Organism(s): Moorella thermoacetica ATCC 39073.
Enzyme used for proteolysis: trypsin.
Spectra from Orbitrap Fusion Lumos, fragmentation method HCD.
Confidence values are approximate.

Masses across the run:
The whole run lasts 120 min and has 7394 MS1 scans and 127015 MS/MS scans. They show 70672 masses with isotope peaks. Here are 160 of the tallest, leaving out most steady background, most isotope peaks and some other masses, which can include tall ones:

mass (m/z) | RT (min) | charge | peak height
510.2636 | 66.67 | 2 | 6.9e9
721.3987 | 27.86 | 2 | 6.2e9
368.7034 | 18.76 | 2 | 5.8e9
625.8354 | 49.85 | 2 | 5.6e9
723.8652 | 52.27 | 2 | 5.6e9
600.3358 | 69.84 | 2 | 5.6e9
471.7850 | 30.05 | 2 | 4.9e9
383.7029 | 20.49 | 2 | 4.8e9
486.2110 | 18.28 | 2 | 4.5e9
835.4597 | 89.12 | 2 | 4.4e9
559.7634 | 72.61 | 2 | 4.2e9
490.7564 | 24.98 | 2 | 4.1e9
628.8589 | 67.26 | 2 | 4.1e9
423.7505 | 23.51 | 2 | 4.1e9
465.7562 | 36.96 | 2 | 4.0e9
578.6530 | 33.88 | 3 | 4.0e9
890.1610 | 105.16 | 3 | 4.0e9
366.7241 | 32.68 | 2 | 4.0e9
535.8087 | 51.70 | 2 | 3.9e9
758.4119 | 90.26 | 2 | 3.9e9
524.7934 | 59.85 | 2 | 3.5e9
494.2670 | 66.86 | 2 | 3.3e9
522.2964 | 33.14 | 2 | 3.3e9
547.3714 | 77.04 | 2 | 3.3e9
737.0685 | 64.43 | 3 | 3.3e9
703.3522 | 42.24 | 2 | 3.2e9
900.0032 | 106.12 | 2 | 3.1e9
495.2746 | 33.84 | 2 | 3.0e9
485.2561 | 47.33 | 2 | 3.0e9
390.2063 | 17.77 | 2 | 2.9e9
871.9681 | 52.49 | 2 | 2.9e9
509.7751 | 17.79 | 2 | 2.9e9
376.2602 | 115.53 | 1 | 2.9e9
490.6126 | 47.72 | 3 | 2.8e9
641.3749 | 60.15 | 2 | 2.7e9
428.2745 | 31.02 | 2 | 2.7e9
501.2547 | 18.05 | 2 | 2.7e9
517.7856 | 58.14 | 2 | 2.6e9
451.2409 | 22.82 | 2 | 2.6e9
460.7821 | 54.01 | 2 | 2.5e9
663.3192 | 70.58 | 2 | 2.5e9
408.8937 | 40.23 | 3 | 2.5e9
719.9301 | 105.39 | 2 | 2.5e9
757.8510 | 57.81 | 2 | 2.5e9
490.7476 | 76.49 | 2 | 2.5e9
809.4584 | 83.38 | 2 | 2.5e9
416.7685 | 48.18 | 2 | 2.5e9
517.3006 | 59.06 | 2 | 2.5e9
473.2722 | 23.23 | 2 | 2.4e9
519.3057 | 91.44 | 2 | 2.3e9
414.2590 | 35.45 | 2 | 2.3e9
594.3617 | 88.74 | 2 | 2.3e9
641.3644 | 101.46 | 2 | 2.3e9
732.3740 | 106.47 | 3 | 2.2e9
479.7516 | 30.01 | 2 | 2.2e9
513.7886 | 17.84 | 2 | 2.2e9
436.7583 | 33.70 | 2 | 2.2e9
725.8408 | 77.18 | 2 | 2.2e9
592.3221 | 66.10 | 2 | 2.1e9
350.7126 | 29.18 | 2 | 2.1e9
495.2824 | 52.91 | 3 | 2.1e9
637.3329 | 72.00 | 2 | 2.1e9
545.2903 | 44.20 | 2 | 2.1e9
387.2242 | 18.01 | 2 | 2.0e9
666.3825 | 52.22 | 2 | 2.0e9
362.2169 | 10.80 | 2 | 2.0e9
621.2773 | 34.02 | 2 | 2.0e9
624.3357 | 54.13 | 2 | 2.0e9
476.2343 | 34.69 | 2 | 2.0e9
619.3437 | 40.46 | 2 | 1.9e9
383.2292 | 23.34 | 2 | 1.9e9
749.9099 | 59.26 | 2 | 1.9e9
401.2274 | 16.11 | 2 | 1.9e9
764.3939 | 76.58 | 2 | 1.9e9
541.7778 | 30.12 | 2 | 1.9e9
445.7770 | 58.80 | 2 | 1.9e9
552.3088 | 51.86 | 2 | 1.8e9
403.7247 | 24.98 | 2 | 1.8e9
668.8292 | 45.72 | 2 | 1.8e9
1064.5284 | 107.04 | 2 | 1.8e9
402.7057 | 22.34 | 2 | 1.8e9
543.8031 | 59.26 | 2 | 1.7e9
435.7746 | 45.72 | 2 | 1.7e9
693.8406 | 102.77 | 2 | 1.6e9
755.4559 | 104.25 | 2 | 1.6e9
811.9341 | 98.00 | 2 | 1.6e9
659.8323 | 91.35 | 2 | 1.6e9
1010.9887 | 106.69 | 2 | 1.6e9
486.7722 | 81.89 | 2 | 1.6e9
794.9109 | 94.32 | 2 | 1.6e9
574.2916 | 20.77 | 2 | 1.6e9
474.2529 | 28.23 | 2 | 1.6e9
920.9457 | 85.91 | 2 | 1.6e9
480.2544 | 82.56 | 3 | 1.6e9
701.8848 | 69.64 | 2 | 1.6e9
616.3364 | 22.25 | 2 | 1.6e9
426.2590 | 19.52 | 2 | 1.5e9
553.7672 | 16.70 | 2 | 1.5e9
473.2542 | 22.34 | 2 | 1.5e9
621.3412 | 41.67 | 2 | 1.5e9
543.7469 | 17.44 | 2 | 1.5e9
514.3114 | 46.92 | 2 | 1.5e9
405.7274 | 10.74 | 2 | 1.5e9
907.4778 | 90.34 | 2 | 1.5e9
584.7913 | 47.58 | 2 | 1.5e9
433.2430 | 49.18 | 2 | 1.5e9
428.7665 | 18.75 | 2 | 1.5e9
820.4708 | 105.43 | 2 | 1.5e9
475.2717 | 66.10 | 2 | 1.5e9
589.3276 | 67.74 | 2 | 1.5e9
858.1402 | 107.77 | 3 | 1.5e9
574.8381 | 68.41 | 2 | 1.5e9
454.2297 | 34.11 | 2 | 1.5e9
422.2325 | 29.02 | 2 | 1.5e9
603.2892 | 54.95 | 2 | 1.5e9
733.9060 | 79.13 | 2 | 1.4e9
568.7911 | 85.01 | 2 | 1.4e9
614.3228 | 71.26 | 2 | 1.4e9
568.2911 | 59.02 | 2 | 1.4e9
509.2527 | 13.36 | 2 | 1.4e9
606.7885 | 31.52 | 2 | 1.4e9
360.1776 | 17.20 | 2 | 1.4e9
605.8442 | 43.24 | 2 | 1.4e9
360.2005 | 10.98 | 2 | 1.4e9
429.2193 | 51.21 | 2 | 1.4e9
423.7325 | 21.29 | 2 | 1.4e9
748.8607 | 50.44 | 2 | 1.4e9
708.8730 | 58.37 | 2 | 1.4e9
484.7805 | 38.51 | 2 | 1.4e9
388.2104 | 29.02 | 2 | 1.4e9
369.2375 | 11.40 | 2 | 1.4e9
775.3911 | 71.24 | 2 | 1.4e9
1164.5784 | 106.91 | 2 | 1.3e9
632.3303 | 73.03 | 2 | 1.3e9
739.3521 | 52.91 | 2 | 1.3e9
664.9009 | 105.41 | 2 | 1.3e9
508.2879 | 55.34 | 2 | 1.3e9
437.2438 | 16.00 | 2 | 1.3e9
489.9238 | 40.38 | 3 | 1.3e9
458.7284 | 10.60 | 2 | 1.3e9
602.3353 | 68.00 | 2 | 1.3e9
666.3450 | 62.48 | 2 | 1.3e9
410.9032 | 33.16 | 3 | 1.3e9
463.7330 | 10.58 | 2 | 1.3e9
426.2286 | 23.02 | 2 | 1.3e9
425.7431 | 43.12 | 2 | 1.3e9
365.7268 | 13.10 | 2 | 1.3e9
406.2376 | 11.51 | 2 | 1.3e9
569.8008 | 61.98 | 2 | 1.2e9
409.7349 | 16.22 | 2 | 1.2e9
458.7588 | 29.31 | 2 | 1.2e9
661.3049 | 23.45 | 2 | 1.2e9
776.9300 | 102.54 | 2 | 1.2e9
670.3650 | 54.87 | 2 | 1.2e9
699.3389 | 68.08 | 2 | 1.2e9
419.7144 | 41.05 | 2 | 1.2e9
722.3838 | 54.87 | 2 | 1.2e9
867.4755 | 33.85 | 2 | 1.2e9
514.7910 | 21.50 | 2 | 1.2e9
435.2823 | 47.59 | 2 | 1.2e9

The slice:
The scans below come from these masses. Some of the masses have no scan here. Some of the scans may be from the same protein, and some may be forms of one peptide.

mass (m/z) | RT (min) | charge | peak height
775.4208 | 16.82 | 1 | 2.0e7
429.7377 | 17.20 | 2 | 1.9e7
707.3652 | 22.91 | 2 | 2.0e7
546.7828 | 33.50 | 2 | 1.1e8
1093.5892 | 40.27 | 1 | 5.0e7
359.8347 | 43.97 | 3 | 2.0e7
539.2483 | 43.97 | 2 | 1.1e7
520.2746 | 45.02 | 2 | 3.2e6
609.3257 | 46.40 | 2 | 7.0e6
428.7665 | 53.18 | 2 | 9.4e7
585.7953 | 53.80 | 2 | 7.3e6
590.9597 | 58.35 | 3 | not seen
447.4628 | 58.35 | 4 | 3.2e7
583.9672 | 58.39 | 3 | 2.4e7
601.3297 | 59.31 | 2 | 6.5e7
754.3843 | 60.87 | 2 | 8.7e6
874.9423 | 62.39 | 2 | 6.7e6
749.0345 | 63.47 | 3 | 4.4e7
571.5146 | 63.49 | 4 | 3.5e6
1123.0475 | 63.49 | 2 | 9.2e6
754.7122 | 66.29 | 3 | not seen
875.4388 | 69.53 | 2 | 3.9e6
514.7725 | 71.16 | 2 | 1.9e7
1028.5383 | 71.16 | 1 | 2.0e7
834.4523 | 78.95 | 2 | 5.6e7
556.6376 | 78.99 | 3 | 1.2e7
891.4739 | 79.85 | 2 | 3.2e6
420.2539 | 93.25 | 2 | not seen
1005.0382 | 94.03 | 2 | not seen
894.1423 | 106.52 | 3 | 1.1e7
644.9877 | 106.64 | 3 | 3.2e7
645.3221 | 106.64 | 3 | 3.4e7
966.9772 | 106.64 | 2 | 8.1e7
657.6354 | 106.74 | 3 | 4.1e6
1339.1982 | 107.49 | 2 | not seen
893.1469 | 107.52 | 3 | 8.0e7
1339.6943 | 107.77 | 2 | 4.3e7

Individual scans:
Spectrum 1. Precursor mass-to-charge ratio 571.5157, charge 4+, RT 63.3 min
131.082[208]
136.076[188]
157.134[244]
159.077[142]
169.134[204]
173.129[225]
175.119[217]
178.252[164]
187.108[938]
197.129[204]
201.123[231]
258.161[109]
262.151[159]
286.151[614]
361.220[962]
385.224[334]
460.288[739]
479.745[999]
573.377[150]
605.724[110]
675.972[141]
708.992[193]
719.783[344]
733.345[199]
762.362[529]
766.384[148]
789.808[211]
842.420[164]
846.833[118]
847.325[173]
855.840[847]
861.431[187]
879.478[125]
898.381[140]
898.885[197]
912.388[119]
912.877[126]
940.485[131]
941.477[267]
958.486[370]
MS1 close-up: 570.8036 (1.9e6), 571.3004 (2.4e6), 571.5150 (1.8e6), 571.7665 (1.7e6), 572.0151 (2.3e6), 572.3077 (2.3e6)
Top hit: SAVANAEHNYDLDASNLVVSR and a potassium ion in place of a proton (+37.956 Da), position not fixed by the fragments
Probability correct: 0.40
Runners-up: none of these (prob. 0.60)
Protein: Large ribosomal subunit protein uL22 (rplV, Q2RFQ2), if the peptide is right
Interpreted peaks: 131.082: a2, 136.076: imm. Y, 159.077: b2, 175.119: y1, 187.108: VS internal, 262.151: y2, 361.220: y3, 460.288: y4, 573.377: y5, 605.724: b11^2, 675.972: y18^3, 708.992: y19^3, 719.783: b13^2, 789.808: b15-18^2, 846.833: b16-18^2, 847.325: b16-17^2, 855.840: b16^2, 912.388: b17^2

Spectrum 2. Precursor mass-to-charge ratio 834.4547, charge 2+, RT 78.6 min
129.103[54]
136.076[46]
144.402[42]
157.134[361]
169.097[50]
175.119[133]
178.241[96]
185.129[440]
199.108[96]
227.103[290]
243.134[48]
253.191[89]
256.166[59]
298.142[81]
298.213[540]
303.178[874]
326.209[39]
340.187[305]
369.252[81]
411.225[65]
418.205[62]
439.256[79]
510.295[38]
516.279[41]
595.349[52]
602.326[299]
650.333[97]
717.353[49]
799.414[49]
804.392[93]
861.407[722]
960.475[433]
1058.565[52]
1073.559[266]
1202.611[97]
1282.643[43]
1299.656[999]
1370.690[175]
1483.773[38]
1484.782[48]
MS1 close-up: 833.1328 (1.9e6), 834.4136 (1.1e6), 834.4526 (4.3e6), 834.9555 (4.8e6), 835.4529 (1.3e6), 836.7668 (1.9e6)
Top hit: AIIAPELVGSDALDQR
Probability correct: 0.99
Protein: Enolase (eno, Q2RLT8)
Interpreted peaks: 157.134: a2, 169.097: AP internal, 175.119: y1, 185.129: b2, 199.108: PE-28 internal, 227.103: PE internal, 243.134: EL internal, 298.142: APE internal, 298.213: b3, 303.178: y2, 340.187: PEL internal, 369.252: b4, 411.225: IAPE internal, 418.205: y3, 439.256: PELV internal, 595.349: b6, 602.326: y5, 650.333: y12^2, 717.353: y6, 804.392: y7, 861.407: y8, 960.475: y9, 1073.559: y10, 1202.611: y11, 1299.656: y12, 1370.690: y13, 1483.773: y14, 1484.782: y14 isotope

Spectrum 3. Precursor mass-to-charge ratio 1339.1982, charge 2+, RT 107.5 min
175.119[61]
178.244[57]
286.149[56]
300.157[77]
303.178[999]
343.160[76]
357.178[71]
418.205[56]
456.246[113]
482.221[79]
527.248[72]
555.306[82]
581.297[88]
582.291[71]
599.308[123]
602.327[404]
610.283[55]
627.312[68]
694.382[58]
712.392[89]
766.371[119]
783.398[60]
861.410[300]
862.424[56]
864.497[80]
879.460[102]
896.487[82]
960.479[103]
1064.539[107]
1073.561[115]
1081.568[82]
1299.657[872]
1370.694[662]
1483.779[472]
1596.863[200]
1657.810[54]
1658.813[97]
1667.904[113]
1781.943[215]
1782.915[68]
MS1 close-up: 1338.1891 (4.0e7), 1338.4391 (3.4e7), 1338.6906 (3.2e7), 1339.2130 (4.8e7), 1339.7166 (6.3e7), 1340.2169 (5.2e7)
Compared with scan 2, this peptide measures about 1009.49 Da heavier. Shared peaks include scan 2's y3, y5, y8, y9, y10, y12, y13 and y14.
Top hit: GVLDAVNNINAIIAPELVGSDALDQR
Probability correct: 0.90
Protein: Enolase (eno, Q2RLT8)
Interpreted peaks: 175.119: y1, 286.149: y2-17, 300.157: LDA internal, 303.178: y2, 357.178: LDQ internal, 418.205: y3, 456.246: b5, 602.327: y5, 766.371: b8-17, 783.398: b8, 861.410: y8, 879.460: b9-17, 896.487: b9, 960.479: y9, 1064.539: b11-17, 1073.561: y10, 1081.568: b11, 1299.657: y12, 1370.694: y13, 1483.779: y14, 1596.863: y15, 1667.904: y16, 1781.943: y17

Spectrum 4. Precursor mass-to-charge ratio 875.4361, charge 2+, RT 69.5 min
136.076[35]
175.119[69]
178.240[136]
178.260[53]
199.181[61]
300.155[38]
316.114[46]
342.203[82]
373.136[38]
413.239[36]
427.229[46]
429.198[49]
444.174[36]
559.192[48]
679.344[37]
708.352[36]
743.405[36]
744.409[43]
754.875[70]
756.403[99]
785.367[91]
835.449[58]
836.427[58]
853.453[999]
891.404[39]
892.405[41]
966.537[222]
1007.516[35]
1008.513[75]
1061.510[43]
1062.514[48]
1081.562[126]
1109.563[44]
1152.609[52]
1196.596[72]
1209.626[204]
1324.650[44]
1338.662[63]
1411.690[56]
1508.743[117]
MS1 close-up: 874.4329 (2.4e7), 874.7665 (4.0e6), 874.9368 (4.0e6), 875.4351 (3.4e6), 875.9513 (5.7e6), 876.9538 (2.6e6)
Top hit: unknown

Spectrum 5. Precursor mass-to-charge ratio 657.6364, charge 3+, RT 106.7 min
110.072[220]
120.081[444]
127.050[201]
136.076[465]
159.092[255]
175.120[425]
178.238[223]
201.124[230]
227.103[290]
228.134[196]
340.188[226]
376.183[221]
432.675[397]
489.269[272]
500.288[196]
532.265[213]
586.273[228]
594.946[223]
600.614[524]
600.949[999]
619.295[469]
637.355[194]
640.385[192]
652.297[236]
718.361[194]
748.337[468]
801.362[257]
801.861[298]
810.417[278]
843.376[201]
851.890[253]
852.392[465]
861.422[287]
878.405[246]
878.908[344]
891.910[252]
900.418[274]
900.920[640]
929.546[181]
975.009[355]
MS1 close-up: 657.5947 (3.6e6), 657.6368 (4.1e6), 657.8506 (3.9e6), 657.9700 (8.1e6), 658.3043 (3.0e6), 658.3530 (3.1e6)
Top hit: GNPTVEVEVFLESGGWGR and a calcium ion in place of two protons (+37.947 Da), position not fixed by the fragments
Probability correct: 0.40
Runners-up: none of these (prob. 0.60)
Protein: Enolase (eno, Q2RLT8), if the peptide is right
Interpreted peaks: 120.081: imm. F, 159.092: imm. W, 175.120: y1, 489.269: EVFL internal, 532.265: y5, 600.614: y16^3, 600.949: y16^3 isotope, 619.295: y6, 748.337: y7, 801.362: y14^2, 801.861: y14^2 isotope, 843.376: y15-17^2, 851.890: y15^2, 852.392: y15^2 isotope, 861.422: y8, 891.910: y16-17^2, 900.418: y16^2

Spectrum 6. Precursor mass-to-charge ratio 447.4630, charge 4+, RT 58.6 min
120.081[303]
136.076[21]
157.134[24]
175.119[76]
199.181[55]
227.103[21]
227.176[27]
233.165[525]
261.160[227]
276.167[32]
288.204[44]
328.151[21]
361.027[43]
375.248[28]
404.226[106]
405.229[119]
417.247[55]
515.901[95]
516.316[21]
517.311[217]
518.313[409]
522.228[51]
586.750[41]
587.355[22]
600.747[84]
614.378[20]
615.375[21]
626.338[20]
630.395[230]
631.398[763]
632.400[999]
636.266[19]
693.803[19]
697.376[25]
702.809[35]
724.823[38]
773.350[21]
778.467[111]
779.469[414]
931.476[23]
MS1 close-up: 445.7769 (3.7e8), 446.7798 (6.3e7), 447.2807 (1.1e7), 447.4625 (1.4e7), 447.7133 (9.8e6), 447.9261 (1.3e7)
Top hit: AAVPSGASTGAYEAVELR, carrying a calcium ion in place of two protons (+37.947 Da) at an undetermined site
Probability correct: 0.40
Runners-up: none of these (prob. 0.60)
Protein: Enolase (eno, Q2RLT8), if the peptide is right
Interpreted peaks: 136.076: imm. Y, 175.119: y1, 288.204: y2, 417.247: y3, 516.316: y4, 587.355: y5, 724.823: y14^2, 773.350: y15^2

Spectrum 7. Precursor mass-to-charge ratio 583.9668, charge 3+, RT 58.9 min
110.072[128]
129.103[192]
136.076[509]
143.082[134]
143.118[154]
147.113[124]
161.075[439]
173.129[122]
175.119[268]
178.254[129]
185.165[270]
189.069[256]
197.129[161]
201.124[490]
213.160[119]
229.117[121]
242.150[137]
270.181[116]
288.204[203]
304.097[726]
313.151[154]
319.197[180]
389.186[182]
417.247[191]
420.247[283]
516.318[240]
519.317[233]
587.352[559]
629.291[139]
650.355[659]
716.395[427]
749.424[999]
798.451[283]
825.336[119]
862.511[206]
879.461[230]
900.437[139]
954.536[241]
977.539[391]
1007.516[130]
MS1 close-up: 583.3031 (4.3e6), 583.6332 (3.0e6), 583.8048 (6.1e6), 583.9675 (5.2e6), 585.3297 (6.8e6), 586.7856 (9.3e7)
Top hit: AAVPSGASTGAYEAVELR as its M+1 isotope
Probability correct: 0.99
Protein: Enolase (eno, Q2RLT8)
Interpreted peaks: 136.076: imm. Y, 143.082: b2, 175.119: y1, 242.150: b3, 288.204: y2, 313.151: PSGA internal, 417.247: y3, 516.318: y4, 587.352: y5, 716.395: y6, 879.461: y7, 1007.516: y9

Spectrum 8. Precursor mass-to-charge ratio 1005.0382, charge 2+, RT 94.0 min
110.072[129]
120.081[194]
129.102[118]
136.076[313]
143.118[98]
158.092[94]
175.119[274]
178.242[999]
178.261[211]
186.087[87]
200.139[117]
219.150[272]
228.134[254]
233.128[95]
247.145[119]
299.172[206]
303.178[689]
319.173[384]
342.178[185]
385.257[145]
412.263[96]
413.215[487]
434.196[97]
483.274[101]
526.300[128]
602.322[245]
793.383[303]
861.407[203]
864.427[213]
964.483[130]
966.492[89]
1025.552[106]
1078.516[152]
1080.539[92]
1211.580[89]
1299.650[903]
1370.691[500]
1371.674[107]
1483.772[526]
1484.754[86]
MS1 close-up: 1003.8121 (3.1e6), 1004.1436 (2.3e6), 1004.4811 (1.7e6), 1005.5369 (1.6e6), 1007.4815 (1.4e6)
Compared with scan 2, the neutral mass is about 341.17 Da heavier. The peaks in common include scan 2's y1, y2, y5, y8, y12, y13 and y14. Moved by the same mass: that scan's b2 to 526.300 (b5 here).
Top hit: NINAIIAPELVGSDALDQR
Probability correct: 0.99
Protein: Enolase (eno, Q2RLT8)
Interpreted peaks: 158.092: y1-17, 175.119: y1, 186.087: NA internal, 200.139: a2, 228.134: b2, 299.172: INA internal, 303.178: y2, 342.178: b3, 413.215: b4, 526.300: b5, 602.322: y5, 861.407: y8, 1299.650: y12, 1370.691: y13, 1483.772: y14

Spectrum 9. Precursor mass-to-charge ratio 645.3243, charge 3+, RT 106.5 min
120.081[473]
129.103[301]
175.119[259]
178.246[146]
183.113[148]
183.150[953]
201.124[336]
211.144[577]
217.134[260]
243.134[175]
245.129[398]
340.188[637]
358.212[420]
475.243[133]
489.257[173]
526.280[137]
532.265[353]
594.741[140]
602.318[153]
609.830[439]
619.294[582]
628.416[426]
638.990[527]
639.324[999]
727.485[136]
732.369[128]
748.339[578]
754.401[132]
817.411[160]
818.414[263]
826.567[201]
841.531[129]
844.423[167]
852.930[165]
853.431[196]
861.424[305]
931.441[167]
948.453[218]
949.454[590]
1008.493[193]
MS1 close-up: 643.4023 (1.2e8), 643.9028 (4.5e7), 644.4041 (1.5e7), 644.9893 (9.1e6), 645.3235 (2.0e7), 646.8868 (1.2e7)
Top hit: GNPTVEVEVFLESGGWGR as its M+1 isotope
Probability correct: 0.90
Protein: Enolase (eno, Q2RLT8)
Interpreted peaks: 120.081: imm. F, 175.119: y1, 475.243: y4, 532.265: y5, 619.294: y6, 638.990: parent-18^3, 639.324: parent-18^3 isotope, 748.339: y7, 861.424: y8, 1008.493: y9

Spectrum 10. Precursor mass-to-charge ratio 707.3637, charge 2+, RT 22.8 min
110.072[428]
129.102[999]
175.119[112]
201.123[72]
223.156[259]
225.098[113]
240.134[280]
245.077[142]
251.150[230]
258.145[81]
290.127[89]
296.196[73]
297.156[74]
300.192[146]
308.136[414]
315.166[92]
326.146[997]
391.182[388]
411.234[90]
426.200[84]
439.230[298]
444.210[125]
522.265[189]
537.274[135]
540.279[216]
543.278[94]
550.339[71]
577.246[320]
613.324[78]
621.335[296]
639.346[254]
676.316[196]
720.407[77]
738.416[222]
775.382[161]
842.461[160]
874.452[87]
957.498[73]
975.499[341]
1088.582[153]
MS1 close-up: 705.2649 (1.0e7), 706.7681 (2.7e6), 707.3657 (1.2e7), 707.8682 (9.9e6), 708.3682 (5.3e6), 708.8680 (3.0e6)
Top hit: TSHITVVVGEKED
Probability correct: 0.99
Protein: Large ribosomal subunit protein uL22 (rplV, Q2RFQ2)
Interpreted peaks: 110.072: imm. H, 201.123: TV internal, 223.156: HI-28 internal, 225.098: SH internal, 240.134: EK-18 internal, 245.077: y2-18, 251.150: HI internal, 258.145: EK internal, 297.156: GEK-18 internal, 300.192: TVV internal, 308.136: b3-18, 315.166: GEK internal, 326.146: b3, 391.182: y3, 411.234: a4, 439.230: b4, 444.210: GEKE internal, 522.265: b5-18, 540.279: b5, 577.246: y5, 613.324: y11^2, 621.335: b6-18, 639.346: b6, 676.316: y6, 720.407: b7-18, 738.416: b7, 775.382: y7, 874.452: y8, 975.499: y9, 1088.582: y10

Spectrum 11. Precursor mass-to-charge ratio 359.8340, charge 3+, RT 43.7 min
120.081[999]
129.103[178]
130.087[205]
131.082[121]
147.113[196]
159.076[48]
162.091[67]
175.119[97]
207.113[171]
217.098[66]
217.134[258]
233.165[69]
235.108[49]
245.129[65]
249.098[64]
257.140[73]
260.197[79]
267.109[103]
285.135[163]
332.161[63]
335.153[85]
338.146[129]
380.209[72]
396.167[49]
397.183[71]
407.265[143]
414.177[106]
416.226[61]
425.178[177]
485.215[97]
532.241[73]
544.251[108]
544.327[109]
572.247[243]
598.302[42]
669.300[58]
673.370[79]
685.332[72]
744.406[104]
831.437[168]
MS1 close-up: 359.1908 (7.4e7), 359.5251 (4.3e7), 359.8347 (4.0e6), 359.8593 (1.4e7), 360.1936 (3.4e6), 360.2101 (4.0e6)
Top hit: unassigned

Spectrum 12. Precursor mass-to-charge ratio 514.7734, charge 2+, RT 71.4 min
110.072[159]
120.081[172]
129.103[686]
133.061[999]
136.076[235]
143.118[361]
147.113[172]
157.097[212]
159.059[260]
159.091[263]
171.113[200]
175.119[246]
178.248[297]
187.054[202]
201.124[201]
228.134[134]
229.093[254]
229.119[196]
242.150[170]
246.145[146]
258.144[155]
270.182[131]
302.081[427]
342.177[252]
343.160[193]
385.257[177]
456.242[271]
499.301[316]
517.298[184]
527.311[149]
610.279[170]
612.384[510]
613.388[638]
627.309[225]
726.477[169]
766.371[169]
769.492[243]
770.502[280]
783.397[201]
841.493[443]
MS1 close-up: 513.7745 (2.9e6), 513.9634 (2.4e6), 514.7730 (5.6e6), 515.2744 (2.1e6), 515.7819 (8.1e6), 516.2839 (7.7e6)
Top hit: GVLDAVNNIN
Probability correct: 0.99
Protein: Enolase (eno, Q2RLT8)
Interpreted peaks: 129.103: a2, 133.061: y1, 157.097: b2, 228.134: y2-18, 229.119: y2-17, 246.145: y2, 270.182: b3, 342.177: y3-18, 343.160: y3-17, 456.242: b5, 627.309: y6-17, 766.371: b8-17, 783.397: b8

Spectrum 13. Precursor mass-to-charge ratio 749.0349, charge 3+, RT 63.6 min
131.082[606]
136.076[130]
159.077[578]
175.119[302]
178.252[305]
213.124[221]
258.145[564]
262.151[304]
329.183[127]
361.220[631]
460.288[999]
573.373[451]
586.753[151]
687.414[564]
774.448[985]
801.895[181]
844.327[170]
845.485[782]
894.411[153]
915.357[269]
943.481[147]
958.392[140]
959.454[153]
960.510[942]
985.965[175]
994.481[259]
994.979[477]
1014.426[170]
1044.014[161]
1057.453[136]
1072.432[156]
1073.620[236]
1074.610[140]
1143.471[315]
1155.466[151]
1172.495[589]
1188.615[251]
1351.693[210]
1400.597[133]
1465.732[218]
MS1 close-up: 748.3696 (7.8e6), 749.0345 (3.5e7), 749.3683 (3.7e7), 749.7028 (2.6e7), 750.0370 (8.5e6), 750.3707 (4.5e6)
Top hit: SAVANAEHNYDLDASNLVVSR
Probability correct: 0.99
Protein: Large ribosomal subunit protein uL22 (rplV, Q2RFQ2)
Interpreted peaks: 131.082: a2, 136.076: imm. Y, 159.077: b2, 175.119: y1, 258.145: b3, 262.151: y2, 329.183: b4, 361.220: y3, 460.288: y4, 573.373: y5, 586.753: b11^2, 687.414: y6, 774.448: y7, 801.895: y14^2, 845.485: y8, 894.411: b9, 943.481: y9-17, 960.510: y9, 985.965: y18-17^2, 994.481: y18^2, 994.979: y18^2 isotope, 1044.014: y19^2, 1155.466: b11-17, 1172.495: b11, 1188.615: y11, 1351.693: y12, 1400.597: b13, 1465.732: y13

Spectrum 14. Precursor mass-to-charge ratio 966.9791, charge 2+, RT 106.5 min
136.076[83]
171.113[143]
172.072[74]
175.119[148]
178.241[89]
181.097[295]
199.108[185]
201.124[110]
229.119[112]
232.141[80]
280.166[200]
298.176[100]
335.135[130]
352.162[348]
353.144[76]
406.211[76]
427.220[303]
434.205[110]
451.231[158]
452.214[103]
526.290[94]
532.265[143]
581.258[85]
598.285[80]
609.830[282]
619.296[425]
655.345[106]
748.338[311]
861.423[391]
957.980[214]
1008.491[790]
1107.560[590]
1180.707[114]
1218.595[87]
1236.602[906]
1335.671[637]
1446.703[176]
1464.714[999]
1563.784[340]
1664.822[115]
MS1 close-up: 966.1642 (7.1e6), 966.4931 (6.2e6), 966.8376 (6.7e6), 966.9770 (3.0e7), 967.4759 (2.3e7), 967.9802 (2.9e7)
Top hit: GNPTVEVEVFLESGGWGR
Probability correct: 0.99
Protein: Enolase (eno, Q2RLT8)
Interpreted peaks: 171.113: PT-28 internal, 172.072: b2, 175.119: y1, 181.097: PT-18 internal, 199.108: PT internal, 201.124: TV internal, 229.119: VE internal, 232.141: y2, 280.166: PTV-18 internal, 298.176: PTV internal, 352.162: b4-18, 353.144: b4-17, 427.220: PTVE internal, 451.231: b5-18, 452.214: b5-17, 526.290: PTVEV internal, 532.265: y5, 581.258: b6-17, 598.285: b6, 619.296: y6, 748.338: y7, 861.423: y8, 957.980: parent-18^2, 1008.491: y9, 1107.560: y10, 1218.595: y11-18, 1236.602: y11, 1335.671: y12, 1446.703: y13-18, 1464.714: y13, 1563.784: y14, 1664.822: y15

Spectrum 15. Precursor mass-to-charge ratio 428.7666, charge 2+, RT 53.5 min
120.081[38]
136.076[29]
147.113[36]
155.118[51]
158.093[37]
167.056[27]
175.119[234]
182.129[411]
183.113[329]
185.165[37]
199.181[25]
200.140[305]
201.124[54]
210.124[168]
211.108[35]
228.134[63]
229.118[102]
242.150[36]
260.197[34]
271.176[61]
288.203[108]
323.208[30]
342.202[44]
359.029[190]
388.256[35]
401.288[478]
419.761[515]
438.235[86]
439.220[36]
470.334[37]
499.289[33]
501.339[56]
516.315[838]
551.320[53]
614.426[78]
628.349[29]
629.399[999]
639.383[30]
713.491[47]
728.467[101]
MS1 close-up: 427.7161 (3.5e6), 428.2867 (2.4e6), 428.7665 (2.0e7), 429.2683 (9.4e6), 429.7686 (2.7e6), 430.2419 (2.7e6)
Top hit: QVIDLIR
Probability correct: 0.99
Protein: Large ribosomal subunit protein uL22 (rplV, Q2RFQ2)
Interpreted peaks: 158.093: y1-17, 175.119: y1, 200.140: a2, 201.124: ID-28 internal, 210.124: b2-18, 211.108: b2-17, 228.134: b2, 229.118: ID internal, 271.176: y2-17, 288.203: y2, 323.208: b3-18, 342.202: IDL internal, 401.288: y3, 419.761: parent-18^2, 438.235: b4-18, 439.220: b4-17, 499.289: y4-17, 516.315: y4, 551.320: b5-18, 629.399: y5, 728.467: y6
Looks chimeric with: AAVLLAGLK, charge 2, m/z 428.29; its peaks: 147.113: y1, 242.150: b3, 260.197: y2, 388.256: y4, 501.339: y5, 614.426: y6, 713.491: y7

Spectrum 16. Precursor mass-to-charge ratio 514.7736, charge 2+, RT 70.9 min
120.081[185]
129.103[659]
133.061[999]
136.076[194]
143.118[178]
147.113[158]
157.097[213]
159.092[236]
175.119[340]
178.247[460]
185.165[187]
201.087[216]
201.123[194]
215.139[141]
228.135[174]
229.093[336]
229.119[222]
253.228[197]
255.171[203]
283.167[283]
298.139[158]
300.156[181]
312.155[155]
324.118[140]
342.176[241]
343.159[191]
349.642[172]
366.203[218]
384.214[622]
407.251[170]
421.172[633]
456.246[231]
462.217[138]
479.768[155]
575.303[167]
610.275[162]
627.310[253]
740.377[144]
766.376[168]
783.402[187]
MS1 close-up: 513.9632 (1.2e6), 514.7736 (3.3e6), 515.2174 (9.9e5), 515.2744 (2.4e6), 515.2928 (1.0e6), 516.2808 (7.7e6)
The same precursor as scan 12 and at about the same time. Shared peaks include that scan's b2, b5, b8 and y1.
Top hit: GVLDAVNNIN
Probability correct: 0.75
Runners-up: none of these (prob. 0.25)
Protein: Enolase (eno, Q2RLT8), if the peptide is right
Interpreted peaks: 129.103: a2, 133.061: y1, 157.097: b2, 228.135: y2-18, 229.119: y2-17, 300.156: LDA internal, 342.176: y3-18, 343.159: y3-17, 456.246: b5, 627.310: y6-17, 766.376: b8-17, 783.402: b8

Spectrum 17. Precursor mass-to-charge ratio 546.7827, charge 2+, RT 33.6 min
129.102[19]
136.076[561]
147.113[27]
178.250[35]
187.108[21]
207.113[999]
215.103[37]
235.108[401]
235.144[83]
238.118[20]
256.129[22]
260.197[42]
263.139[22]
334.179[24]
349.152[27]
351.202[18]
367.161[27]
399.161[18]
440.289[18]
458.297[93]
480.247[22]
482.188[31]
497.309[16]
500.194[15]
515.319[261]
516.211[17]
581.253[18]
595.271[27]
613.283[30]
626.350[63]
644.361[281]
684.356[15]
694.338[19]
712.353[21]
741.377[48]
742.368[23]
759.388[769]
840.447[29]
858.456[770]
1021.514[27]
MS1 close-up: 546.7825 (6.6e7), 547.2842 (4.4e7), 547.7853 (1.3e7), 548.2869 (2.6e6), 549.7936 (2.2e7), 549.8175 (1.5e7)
Top hit: AYVDEGPTLK
Probability correct: 0.99
Protein: Large ribosomal subunit protein uL22 (rplV, Q2RFQ2)
Interpreted peaks: 129.102: y1-18, 136.076: imm. Y, 147.113: y1, 187.108: VD-28 internal, 207.113: a2, 215.103: VD internal, 235.108: b2, 235.144: YV-28 internal, 238.118: GPT-18 internal, 256.129: GPT internal, 260.197: y2, 263.139: YV internal, 334.179: b3, 440.289: y4-18, 458.297: y4, 497.309: y5-18, 515.319: y5, 626.350: y6-18, 644.361: y6, 741.377: y7-18, 742.368: y7-17, 759.388: y7, 840.447: y8-18, 858.456: y8, 1021.514: y9

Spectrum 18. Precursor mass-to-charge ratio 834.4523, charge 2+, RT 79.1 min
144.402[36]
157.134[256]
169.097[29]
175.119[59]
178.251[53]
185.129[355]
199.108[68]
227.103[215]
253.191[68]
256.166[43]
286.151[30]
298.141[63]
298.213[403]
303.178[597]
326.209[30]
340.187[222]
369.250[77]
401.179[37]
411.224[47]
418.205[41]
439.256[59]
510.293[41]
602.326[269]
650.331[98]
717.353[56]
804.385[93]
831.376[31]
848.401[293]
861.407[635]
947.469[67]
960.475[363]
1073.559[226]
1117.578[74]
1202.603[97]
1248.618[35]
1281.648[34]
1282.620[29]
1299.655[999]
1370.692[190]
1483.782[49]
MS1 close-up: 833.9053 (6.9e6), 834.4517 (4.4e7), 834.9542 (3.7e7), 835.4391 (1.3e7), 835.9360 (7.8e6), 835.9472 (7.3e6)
Same precursor as scan 2 and at about the same time. The peaks in common include scan 2's y8, y9, y10, y11, y12, y12^2, y13 and y14.
Top hit: AIIAPELVGSDALDQR
Probability correct: 0.99
Protein: Enolase (eno, Q2RLT8)
Interpreted peaks: 157.134: a2, 169.097: AP internal, 175.119: y1, 185.129: b2, 199.108: PE-28 internal, 227.103: PE internal, 286.151: y2-17, 298.141: APE internal, 298.213: b3, 303.178: y2, 340.187: PEL internal, 369.250: b4, 401.179: y3-17, 411.224: IAPE internal, 418.205: y3, 439.256: PELV internal, 602.326: y5, 650.331: y12^2, 717.353: y6, 804.385: y7, 861.407: y8, 960.475: y9, 1073.559: y10, 1202.603: y11, 1281.648: y12-18, 1282.620: y12-17, 1299.655: y12, 1370.692: y13, 1483.782: y14

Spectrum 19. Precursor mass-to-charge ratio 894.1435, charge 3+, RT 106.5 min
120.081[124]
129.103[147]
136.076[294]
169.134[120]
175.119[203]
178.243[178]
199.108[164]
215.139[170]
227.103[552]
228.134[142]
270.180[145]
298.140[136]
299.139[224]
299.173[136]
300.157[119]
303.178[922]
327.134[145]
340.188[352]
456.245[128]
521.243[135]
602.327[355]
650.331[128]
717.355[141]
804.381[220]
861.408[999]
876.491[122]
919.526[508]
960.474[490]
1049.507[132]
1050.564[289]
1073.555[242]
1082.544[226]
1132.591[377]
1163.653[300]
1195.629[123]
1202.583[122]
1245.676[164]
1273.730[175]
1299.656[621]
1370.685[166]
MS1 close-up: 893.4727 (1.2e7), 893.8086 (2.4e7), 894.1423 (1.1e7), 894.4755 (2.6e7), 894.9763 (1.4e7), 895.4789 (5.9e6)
Top hit: GVLDAVN[Deamidated]NINAIIAPELVGSDALDQR as its M+2 isotope
Probability correct: 0.35
Runners-up: GVLDAVNNIN[Deamidated]AIIAPELVGSDALDQR as its M+2 isotope (prob. 0.30); GVLDAVNN[Deamidated]INAIIAPELVGSDALDQR as its M+2 isotope (prob. 0.25)
Protein: Enolase (eno, Q2RLT8)
Interpreted peaks (best match): 129.103: a2, 175.119: y1, 199.108: PE-28 internal, 227.103: PE internal, 228.134: NI internal, 270.180: b3, 298.140: APE internal, 299.173: INA internal, 300.157: LDA internal, 303.178: y2, 340.188: PEL internal, 456.245: b5, 602.327: y5, 650.331: y12^2, 717.355: y6, 804.381: y7, 861.408: y8, 960.474: y9, 1073.555: y10, 1082.544: b11, 1195.629: b12, 1202.583: y11, 1299.656: y12, 1370.685: y13

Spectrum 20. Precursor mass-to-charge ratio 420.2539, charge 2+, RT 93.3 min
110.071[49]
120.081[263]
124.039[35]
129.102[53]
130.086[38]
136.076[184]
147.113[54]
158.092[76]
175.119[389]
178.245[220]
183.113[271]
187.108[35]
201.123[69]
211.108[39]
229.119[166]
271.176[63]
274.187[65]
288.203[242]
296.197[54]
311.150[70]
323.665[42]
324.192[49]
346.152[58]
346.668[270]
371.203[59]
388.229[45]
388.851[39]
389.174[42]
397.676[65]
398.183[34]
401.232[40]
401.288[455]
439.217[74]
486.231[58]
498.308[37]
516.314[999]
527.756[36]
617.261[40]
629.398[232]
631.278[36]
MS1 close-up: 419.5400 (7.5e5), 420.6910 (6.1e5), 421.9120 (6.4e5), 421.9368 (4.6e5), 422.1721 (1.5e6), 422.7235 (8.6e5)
Compared with scan 15, the neutral mass is about 17.03 Da lighter. The peaks in common include that scan's y1, y2, y3, y4 and y5. Moved by the same mass: scan 15's b2 to 211.108.
Top hit: [Gln->pyro-Glu]-QVIDLIR
Probability correct: 0.99
Protein: Large ribosomal subunit protein uL22 (rplV, Q2RFQ2)
Interpreted peaks: 158.092: y1-17, 175.119: y1, 183.113: a2, 201.123: ID-28 internal, 211.108: b2, 229.119: ID internal, 271.176: y2-17, 288.203: y2, 296.197: a3, 324.192: b3, 401.288: y3, 439.217: b4, 498.308: y4-18, 516.314: y4, 629.398: y5

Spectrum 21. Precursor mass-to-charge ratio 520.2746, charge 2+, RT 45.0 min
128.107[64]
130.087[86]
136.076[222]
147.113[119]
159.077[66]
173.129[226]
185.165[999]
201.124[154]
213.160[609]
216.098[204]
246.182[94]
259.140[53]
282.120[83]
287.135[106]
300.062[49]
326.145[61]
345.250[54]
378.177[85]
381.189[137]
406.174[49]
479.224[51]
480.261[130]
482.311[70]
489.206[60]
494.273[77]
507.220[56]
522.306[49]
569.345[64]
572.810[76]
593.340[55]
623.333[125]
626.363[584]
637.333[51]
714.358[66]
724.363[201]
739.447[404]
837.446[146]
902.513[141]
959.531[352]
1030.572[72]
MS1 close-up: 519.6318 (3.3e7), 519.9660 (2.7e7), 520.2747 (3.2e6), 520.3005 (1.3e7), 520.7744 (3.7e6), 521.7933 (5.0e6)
Top hit: TTISDIYAR
Probability correct: 0.90
Protein: Enolase (eno, Q2RLT8)
Interpreted peaks: 136.076: imm. Y, 522.306: y4, 637.333: y5, 724.363: y6, 837.446: y7
Looks chimeric with: VLVTGGAGYIGSHVVK, charge 3, m/z 519.63; its peaks: 147.113: y1, 213.160: b2, 246.182: y2, 345.250: y3, 482.311: y4, 569.345: y5, 626.363: y6, 739.447: y7, 902.513: y8, 959.531: y9, 1030.572: y10

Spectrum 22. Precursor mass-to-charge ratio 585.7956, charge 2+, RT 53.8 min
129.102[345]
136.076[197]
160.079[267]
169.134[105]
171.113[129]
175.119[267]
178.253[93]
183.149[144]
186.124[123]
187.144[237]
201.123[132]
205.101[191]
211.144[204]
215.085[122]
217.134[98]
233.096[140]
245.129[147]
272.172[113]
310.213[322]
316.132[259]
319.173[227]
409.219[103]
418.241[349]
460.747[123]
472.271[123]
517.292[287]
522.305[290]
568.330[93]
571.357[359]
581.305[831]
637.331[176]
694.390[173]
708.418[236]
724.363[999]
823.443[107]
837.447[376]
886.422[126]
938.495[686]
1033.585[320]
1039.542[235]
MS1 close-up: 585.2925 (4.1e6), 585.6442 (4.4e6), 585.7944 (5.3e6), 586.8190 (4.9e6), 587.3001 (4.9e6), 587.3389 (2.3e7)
Relative to scan 21, the neutral mass is about 131.04 Da heavier. The peaks in common include scan 21's y4, y5, y6 and y7.
Top hit: MTTISDIYAR
Probability correct: 0.99
Protein: Enolase (eno, Q2RLT8)
Interpreted peaks: 136.076: imm. Y, 175.119: y1, 201.123: IS internal, 205.101: a2, 215.085: b2-18, 233.096: b2, 316.132: b3-18, 319.173: y5^2, 409.219: y3, 460.747: y8-18^2, 522.305: y4, 637.331: y5, 724.363: y6, 837.447: y7, 938.495: y8, 1039.542: y9
Looks chimeric with: LGMDDSTPIDHPLVSR, charge 3, m/z 584.96; its peaks: 171.113: b2, 571.357: y5, 708.418: y6, 823.443: y7, 1033.585: y9

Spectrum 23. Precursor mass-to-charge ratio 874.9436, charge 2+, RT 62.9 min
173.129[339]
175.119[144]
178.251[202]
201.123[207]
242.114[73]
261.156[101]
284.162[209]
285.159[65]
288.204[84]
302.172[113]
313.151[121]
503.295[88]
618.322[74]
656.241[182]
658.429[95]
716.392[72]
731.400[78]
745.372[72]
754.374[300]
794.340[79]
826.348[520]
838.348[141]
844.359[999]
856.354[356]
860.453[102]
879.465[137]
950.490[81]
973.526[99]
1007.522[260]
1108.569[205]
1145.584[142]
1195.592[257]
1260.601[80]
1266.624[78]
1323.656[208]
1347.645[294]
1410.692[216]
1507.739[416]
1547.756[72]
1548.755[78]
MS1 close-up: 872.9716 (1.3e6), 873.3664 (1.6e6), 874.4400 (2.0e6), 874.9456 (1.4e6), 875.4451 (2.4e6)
Top hit: AAVPSGASTGAYEAVELR
Probability correct: 0.99
Protein: Enolase (eno, Q2RLT8)
Interpreted peaks: 175.119: y1, 242.114: PSG internal, 284.162: VPS internal, 288.204: y2, 313.151: PSGA internal, 716.392: y6, 745.372: y15-18^2, 754.374: y15^2, 879.465: y7, 950.490: y8, 1007.522: y9, 1108.569: y10, 1195.592: y11, 1266.624: y12, 1323.656: y13, 1410.692: y14, 1507.739: y15

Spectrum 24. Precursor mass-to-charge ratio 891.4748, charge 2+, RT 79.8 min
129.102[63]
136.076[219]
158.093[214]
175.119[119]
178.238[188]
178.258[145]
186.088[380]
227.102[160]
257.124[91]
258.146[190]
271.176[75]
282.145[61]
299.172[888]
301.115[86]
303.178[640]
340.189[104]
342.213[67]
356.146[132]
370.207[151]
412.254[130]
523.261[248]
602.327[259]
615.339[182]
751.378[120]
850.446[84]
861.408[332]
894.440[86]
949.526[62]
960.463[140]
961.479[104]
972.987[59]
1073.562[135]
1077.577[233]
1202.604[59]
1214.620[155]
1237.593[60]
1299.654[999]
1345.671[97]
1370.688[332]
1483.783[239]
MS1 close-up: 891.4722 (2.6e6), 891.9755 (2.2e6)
Compared with scan 2, this peptide measures about 114.04 Da heavier. Shared peaks include scan 2's y2, y5, y8, y10, y11, y12, y13 and y14. Shifted by that mass: that scan's b2 to 299.172 (b3 here), b3 to 412.254 (b4 here).
Top hit: NAIIAPELVGSDALDQR
Probability correct: 0.99
Protein: Enolase (eno, Q2RLT8)
Interpreted peaks: 158.093: a2, 175.119: y1, 186.088: b2, 227.102: PE internal, 271.176: a3, 282.145: b3-17, 299.172: b3, 303.178: y2, 340.189: PEL internal, 412.254: b4, 602.327: y5, 861.408: y8, 1073.562: y10, 1202.604: y11, 1299.654: y12, 1370.688: y13, 1483.783: y14

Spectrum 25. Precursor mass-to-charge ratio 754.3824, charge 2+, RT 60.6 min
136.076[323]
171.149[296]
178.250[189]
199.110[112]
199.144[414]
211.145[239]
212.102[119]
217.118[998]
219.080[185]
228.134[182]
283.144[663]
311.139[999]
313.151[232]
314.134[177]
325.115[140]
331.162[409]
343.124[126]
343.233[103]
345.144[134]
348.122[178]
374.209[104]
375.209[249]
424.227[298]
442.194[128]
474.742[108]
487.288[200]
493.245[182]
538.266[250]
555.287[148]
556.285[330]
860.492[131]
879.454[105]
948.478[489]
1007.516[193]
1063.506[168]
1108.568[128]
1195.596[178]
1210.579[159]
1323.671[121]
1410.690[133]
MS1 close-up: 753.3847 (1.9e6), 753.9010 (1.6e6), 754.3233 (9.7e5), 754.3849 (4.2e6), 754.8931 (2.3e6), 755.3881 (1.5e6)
Against scan 23, this peptide measures about 241.12 Da lighter. Recurring here: scan 23's y7, y9, y10, y11, y13 and y14.
Top hit: PSGASTGAYEAVELR
Probability correct: 0.80
Runners-up: none of these (prob. 0.20)
Protein: Enolase (eno, Q2RLT8), if the peptide is right
Interpreted peaks: 136.076: imm. Y, 313.151: b4, 879.454: y7, 1007.516: y9, 1108.568: y10, 1195.596: y11, 1323.671: y13, 1410.690: y14

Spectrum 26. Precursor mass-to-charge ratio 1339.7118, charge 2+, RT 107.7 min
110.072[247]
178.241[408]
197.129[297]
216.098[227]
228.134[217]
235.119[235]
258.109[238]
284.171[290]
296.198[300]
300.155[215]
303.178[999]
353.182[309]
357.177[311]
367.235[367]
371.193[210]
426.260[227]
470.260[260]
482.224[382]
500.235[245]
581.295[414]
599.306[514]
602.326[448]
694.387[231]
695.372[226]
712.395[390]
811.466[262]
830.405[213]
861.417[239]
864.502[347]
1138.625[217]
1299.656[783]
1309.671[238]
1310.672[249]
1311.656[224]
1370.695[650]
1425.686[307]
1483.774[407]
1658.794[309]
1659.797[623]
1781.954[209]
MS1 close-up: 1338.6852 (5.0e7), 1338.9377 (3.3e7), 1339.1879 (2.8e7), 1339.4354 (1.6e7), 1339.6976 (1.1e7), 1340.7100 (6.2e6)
Top hit: GVLDAVNNINAIIAPELVGSDALDQR as its M+1 isotope
Probability correct: 0.75
Runners-up: GVLDAVN[Deamidated]NINAIIAPELVGSDALDQR (prob. 0.10); none of these (prob. 0.15)
The extra dalton could be deamidation or an isotope peak.
Protein: Enolase (eno, Q2RLT8)
Interpreted peaks (best match): 300.155: LDA internal, 303.178: y2, 357.177: LDQ internal, 602.326: y5, 1299.656: y12, 1370.695: y13, 1483.774: y14, 1781.954: y17

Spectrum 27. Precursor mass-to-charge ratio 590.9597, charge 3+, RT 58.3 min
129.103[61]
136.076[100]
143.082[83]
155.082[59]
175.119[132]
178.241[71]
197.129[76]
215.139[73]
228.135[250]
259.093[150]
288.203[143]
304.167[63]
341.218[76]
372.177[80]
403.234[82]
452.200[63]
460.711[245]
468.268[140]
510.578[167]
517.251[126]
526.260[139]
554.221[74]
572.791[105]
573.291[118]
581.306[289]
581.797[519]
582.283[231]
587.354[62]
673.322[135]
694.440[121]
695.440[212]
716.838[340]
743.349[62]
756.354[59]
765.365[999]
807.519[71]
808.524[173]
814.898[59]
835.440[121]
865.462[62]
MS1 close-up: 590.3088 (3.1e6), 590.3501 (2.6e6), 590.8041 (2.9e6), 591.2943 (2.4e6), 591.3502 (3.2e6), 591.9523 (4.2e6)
Top hit: AAVPSGASTGAYEAVELR + a sodium ion in place of a proton (+21.982 Da) (site open)
Probability correct: 0.40
Runners-up: none of these (prob. 0.60)
Protein: Enolase (eno, Q2RLT8), if the peptide is right
Interpreted peaks: 136.076: imm. Y, 143.082: b2, 175.119: y1, 288.203: y2, 510.578: y15^3, 587.354: y5, 673.322: y13^2, 716.838: y14^2, 756.354: y15-18^2, 765.365: y15^2, 814.898: y16^2

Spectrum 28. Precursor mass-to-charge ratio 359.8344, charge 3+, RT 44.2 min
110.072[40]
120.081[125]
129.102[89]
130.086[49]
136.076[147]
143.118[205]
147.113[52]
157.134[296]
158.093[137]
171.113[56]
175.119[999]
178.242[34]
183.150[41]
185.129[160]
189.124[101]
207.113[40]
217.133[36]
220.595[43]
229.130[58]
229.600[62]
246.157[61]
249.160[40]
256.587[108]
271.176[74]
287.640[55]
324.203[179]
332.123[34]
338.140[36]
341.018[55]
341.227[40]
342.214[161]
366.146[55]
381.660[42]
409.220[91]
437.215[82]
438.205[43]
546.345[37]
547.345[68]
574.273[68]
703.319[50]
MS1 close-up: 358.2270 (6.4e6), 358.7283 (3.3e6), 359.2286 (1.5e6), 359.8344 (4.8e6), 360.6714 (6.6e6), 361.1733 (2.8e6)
Top hit: TTISDIYAR plus a calcium ion in place of two protons (+37.947 Da), site not determined
Probability correct: 0.90
Protein: Enolase (eno, Q2RLT8)
Interpreted peaks: 136.076: imm. Y, 158.093: y1-17, 175.119: y1, 229.130: y2-17, 246.157: y2, 338.140: y5^2, 381.660: y6^2, 409.220: y3, 438.205: y7^2

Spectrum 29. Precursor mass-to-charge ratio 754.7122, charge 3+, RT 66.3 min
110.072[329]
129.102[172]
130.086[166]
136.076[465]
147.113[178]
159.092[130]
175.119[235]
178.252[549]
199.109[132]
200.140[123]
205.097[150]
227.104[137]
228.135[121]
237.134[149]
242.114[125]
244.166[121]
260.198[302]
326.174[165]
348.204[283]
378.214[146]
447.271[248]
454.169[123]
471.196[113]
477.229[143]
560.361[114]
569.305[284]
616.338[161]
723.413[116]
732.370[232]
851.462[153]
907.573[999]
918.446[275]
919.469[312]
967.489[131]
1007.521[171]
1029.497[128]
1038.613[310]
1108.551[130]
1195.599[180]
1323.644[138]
Top hit: PLHVIYGASNYQWYHGDLK as its M+1 isotope
Probability correct: 0.90
Protein: Respiratory nitrate reductase alpha subunit apoprotein (Moth_1908, Q2RH81)
Interpreted peaks: 110.072: imm. H, 129.102: y1-18, 130.086: y1-17, 136.076: imm. Y, 147.113: y1, 159.092: imm. W, 260.198: y2, 348.204: b3, 447.271: b4, 560.361: b5, 569.305: y5, 723.413: b6, 732.370: y6, 918.446: y7

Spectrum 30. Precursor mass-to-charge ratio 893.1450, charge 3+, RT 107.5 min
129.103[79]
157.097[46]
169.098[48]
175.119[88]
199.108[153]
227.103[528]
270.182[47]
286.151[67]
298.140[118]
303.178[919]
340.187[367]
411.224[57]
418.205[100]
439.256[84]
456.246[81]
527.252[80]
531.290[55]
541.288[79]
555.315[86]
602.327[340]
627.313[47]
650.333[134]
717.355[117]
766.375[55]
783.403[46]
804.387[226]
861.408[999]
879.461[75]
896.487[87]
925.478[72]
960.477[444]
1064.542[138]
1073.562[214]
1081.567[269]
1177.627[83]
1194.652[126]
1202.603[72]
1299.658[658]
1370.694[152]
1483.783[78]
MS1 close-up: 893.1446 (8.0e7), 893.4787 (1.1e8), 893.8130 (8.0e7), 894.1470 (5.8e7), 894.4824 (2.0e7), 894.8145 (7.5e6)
The same neutral mass as scan 3, at another charge and at about the same time. The peaks in common include scan 3's y3, y5, y8, y9, y10, y12, y13 and y14.
Top hit: GVLDAVNNINAIIAPELVGSDALDQR
Probability correct: 0.99
Protein: Enolase (eno, Q2RLT8)
Interpreted peaks: 129.103: a2, 157.097: b2, 169.098: AP internal, 175.119: y1, 199.108: PE-28 internal, 227.103: PE internal, 270.182: b3, 286.151: y2-17, 298.140: APE internal, 303.178: y2, 340.187: PEL internal, 411.224: IAPE internal, 418.205: y3, 439.256: PELV internal, 456.246: b5, 531.290: y4, 555.315: b6, 602.327: y5, 650.333: y12^2, 717.355: y6, 766.375: b8-17, 783.403: b8, 804.387: y7, 861.408: y8, 879.461: b9-17, 896.487: b9, 960.477: y9, 1064.542: b11-17, 1073.562: y10, 1081.567: b11, 1177.627: b12-17, 1194.652: b12, 1202.603: y11, 1299.658: y12, 1370.694: y13, 1483.783: y14

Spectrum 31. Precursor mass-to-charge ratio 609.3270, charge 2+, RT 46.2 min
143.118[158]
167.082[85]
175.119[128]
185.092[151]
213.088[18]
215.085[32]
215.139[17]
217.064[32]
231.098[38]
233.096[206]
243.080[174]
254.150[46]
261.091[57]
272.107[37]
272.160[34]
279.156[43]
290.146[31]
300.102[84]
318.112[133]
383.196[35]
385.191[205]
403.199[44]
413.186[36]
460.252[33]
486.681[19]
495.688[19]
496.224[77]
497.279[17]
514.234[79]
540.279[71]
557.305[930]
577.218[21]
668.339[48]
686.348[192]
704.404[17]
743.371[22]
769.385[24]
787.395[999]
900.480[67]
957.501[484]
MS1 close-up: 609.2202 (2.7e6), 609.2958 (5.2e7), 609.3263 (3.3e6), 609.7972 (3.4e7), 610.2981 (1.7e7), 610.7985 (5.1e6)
Top hit: EAEAILM[Oxidation]VTPK
Probability correct: 0.60
Runners-up: none of these (prob. 0.40)
Protein: Large ribosomal subunit protein uL22 (rplV, Q2RFQ2), if the peptide is right
Interpreted peaks: 704.404: y6
Looks chimeric with: EMGITEPGIDR, charge 2, m/z 609.30; its peaks: 175.119: y1, 261.091: b2, 290.146: y2, 318.112: b3, 460.252: y4, 557.305: y5, 686.348: y6, 787.395: y7, 900.480: y8, 957.501: y9

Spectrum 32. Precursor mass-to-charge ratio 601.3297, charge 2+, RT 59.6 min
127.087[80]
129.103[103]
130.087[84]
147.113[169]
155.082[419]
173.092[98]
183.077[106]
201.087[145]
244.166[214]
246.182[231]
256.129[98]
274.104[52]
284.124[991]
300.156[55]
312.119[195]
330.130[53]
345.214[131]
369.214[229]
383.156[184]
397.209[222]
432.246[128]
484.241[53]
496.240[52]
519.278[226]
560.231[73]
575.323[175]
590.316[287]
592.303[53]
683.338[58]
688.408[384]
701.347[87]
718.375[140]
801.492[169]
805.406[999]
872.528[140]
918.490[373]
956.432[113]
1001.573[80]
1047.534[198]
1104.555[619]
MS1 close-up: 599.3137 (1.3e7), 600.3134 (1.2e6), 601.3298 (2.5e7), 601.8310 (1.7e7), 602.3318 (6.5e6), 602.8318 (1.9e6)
Top hit: EAEAILMVTPK
Probability correct: 0.99
Protein: Large ribosomal subunit protein uL22 (rplV, Q2RFQ2)
Interpreted peaks: 129.103: y1-18, 130.087: y1-17, 147.113: y1, 173.092: a2, 183.077: b2-18, 201.087: b2, 244.166: y2, 312.119: b3-18, 330.130: b3, 345.214: y3, 383.156: b4-18, 496.240: b5-18, 575.323: y5, 688.408: y6, 801.492: y7, 872.528: y8, 1001.573: y9

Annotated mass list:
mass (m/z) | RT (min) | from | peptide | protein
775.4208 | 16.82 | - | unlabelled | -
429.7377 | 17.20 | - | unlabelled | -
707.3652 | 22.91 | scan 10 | TSHITVVVGEKED | rplV
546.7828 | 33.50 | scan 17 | AYVDEGPTLK | rplV
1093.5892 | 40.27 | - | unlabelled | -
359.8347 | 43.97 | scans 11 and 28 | TTISDIYAR with a calcium ion in place of two protons (+37.947 Da); the site is not settled | eno
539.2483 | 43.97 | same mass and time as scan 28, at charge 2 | TTISDIYAR with a calcium ion in place of two protons (+37.947 Da); the site is not settled | eno
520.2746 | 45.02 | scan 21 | TTISDIYAR | eno
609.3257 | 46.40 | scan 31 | EAEAILM[Oxidation]VTPK (uncertain) | rplV, if the peptide is right
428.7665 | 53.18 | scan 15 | QVIDLIR | rplV
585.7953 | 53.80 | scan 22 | MTTISDIYAR | eno
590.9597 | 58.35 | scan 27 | AAVPSGASTGAYEAVELR, carrying a sodium ion in place of a proton (+21.982 Da) at an undetermined site (only a guess) | eno, if the peptide is right
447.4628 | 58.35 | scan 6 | AAVPSGASTGAYEAVELR with a calcium ion in place of two protons (+37.947 Da) (unlocalised) (only a guess) | eno, if the peptide is right
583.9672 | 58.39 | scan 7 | AAVPSGASTGAYEAVELR as its M+1 isotope | eno
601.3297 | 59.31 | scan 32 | EAEAILMVTPK | rplV
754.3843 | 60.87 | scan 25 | PSGASTGAYEAVELR (uncertain) | eno, if the peptide is right
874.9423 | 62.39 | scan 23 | AAVPSGASTGAYEAVELR | eno
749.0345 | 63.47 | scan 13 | SAVANAEHNYDLDASNLVVSR | rplV
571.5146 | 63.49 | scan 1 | SAVANAEHNYDLDASNLVVSR with a potassium ion in place of a proton (+37.956 Da) (unlocalised) (only a guess) | rplV, if the peptide is right
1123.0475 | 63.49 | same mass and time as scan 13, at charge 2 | SAVANAEHNYDLDASNLVVSR | rplV
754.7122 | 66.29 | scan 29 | PLHVIYGASNYQWYHGDLK as its M+1 isotope | Respiratory nitrate reductase alpha subunit apoprotein (Q2RH81)
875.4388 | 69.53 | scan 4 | unlabelled | -
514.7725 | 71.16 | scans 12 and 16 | GVLDAVNNIN | eno
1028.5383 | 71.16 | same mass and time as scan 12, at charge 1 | GVLDAVNNIN | eno
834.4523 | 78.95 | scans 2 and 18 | AIIAPELVGSDALDQR | eno
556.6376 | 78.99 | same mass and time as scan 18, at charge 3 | AIIAPELVGSDALDQR | eno
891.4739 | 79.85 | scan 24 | NAIIAPELVGSDALDQR | eno
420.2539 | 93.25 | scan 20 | [Gln->pyro-Glu]-QVIDLIR | rplV
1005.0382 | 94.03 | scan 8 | NINAIIAPELVGSDALDQR | eno
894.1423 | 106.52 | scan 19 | GVLDAVN[Deamidated]NINAIIAPELVGSDALDQR as its M+2 isotope (uncertain) | eno
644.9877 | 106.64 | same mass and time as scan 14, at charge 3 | GNPTVEVEVFLESGGWGR | eno
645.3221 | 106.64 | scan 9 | GNPTVEVEVFLESGGWGR as its M+1 isotope | eno
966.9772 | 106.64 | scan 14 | GNPTVEVEVFLESGGWGR | eno
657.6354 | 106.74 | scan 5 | GNPTVEVEVFLESGGWGR with a calcium ion in place of two protons (+37.947 Da); the site is not settled (only a guess) | eno, if the peptide is right
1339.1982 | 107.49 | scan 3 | GVLDAVNNINAIIAPELVGSDALDQR | eno
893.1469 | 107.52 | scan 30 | GVLDAVNNINAIIAPELVGSDALDQR | eno
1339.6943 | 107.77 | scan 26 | GVLDAVNNINAIIAPELVGSDALDQR as its M+1 isotope (uncertain) | eno

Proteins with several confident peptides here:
- Scans 2, 3, 7, 8, 9, 12, 14, 18, 19, 21, 22, 23, 24, 26, 28 and 30: 9 peptides of Enolase (eno, Q2RLT8). These scans cover residues 1-10, 17-52 and 63-88 of its 428 residues. Scans 5, 6, 16, 25 and 27 may belong here too.
- Scans 10, 13, 15, 17, 20 and 32: 5 peptides of Large ribosomal subunit protein uL22 (rplV, Q2RFQ2). These scans cover residues 19-25, 31-41, 53-83 and 100-112 of its 112 residues. Scans 1 and 31 may belong here too.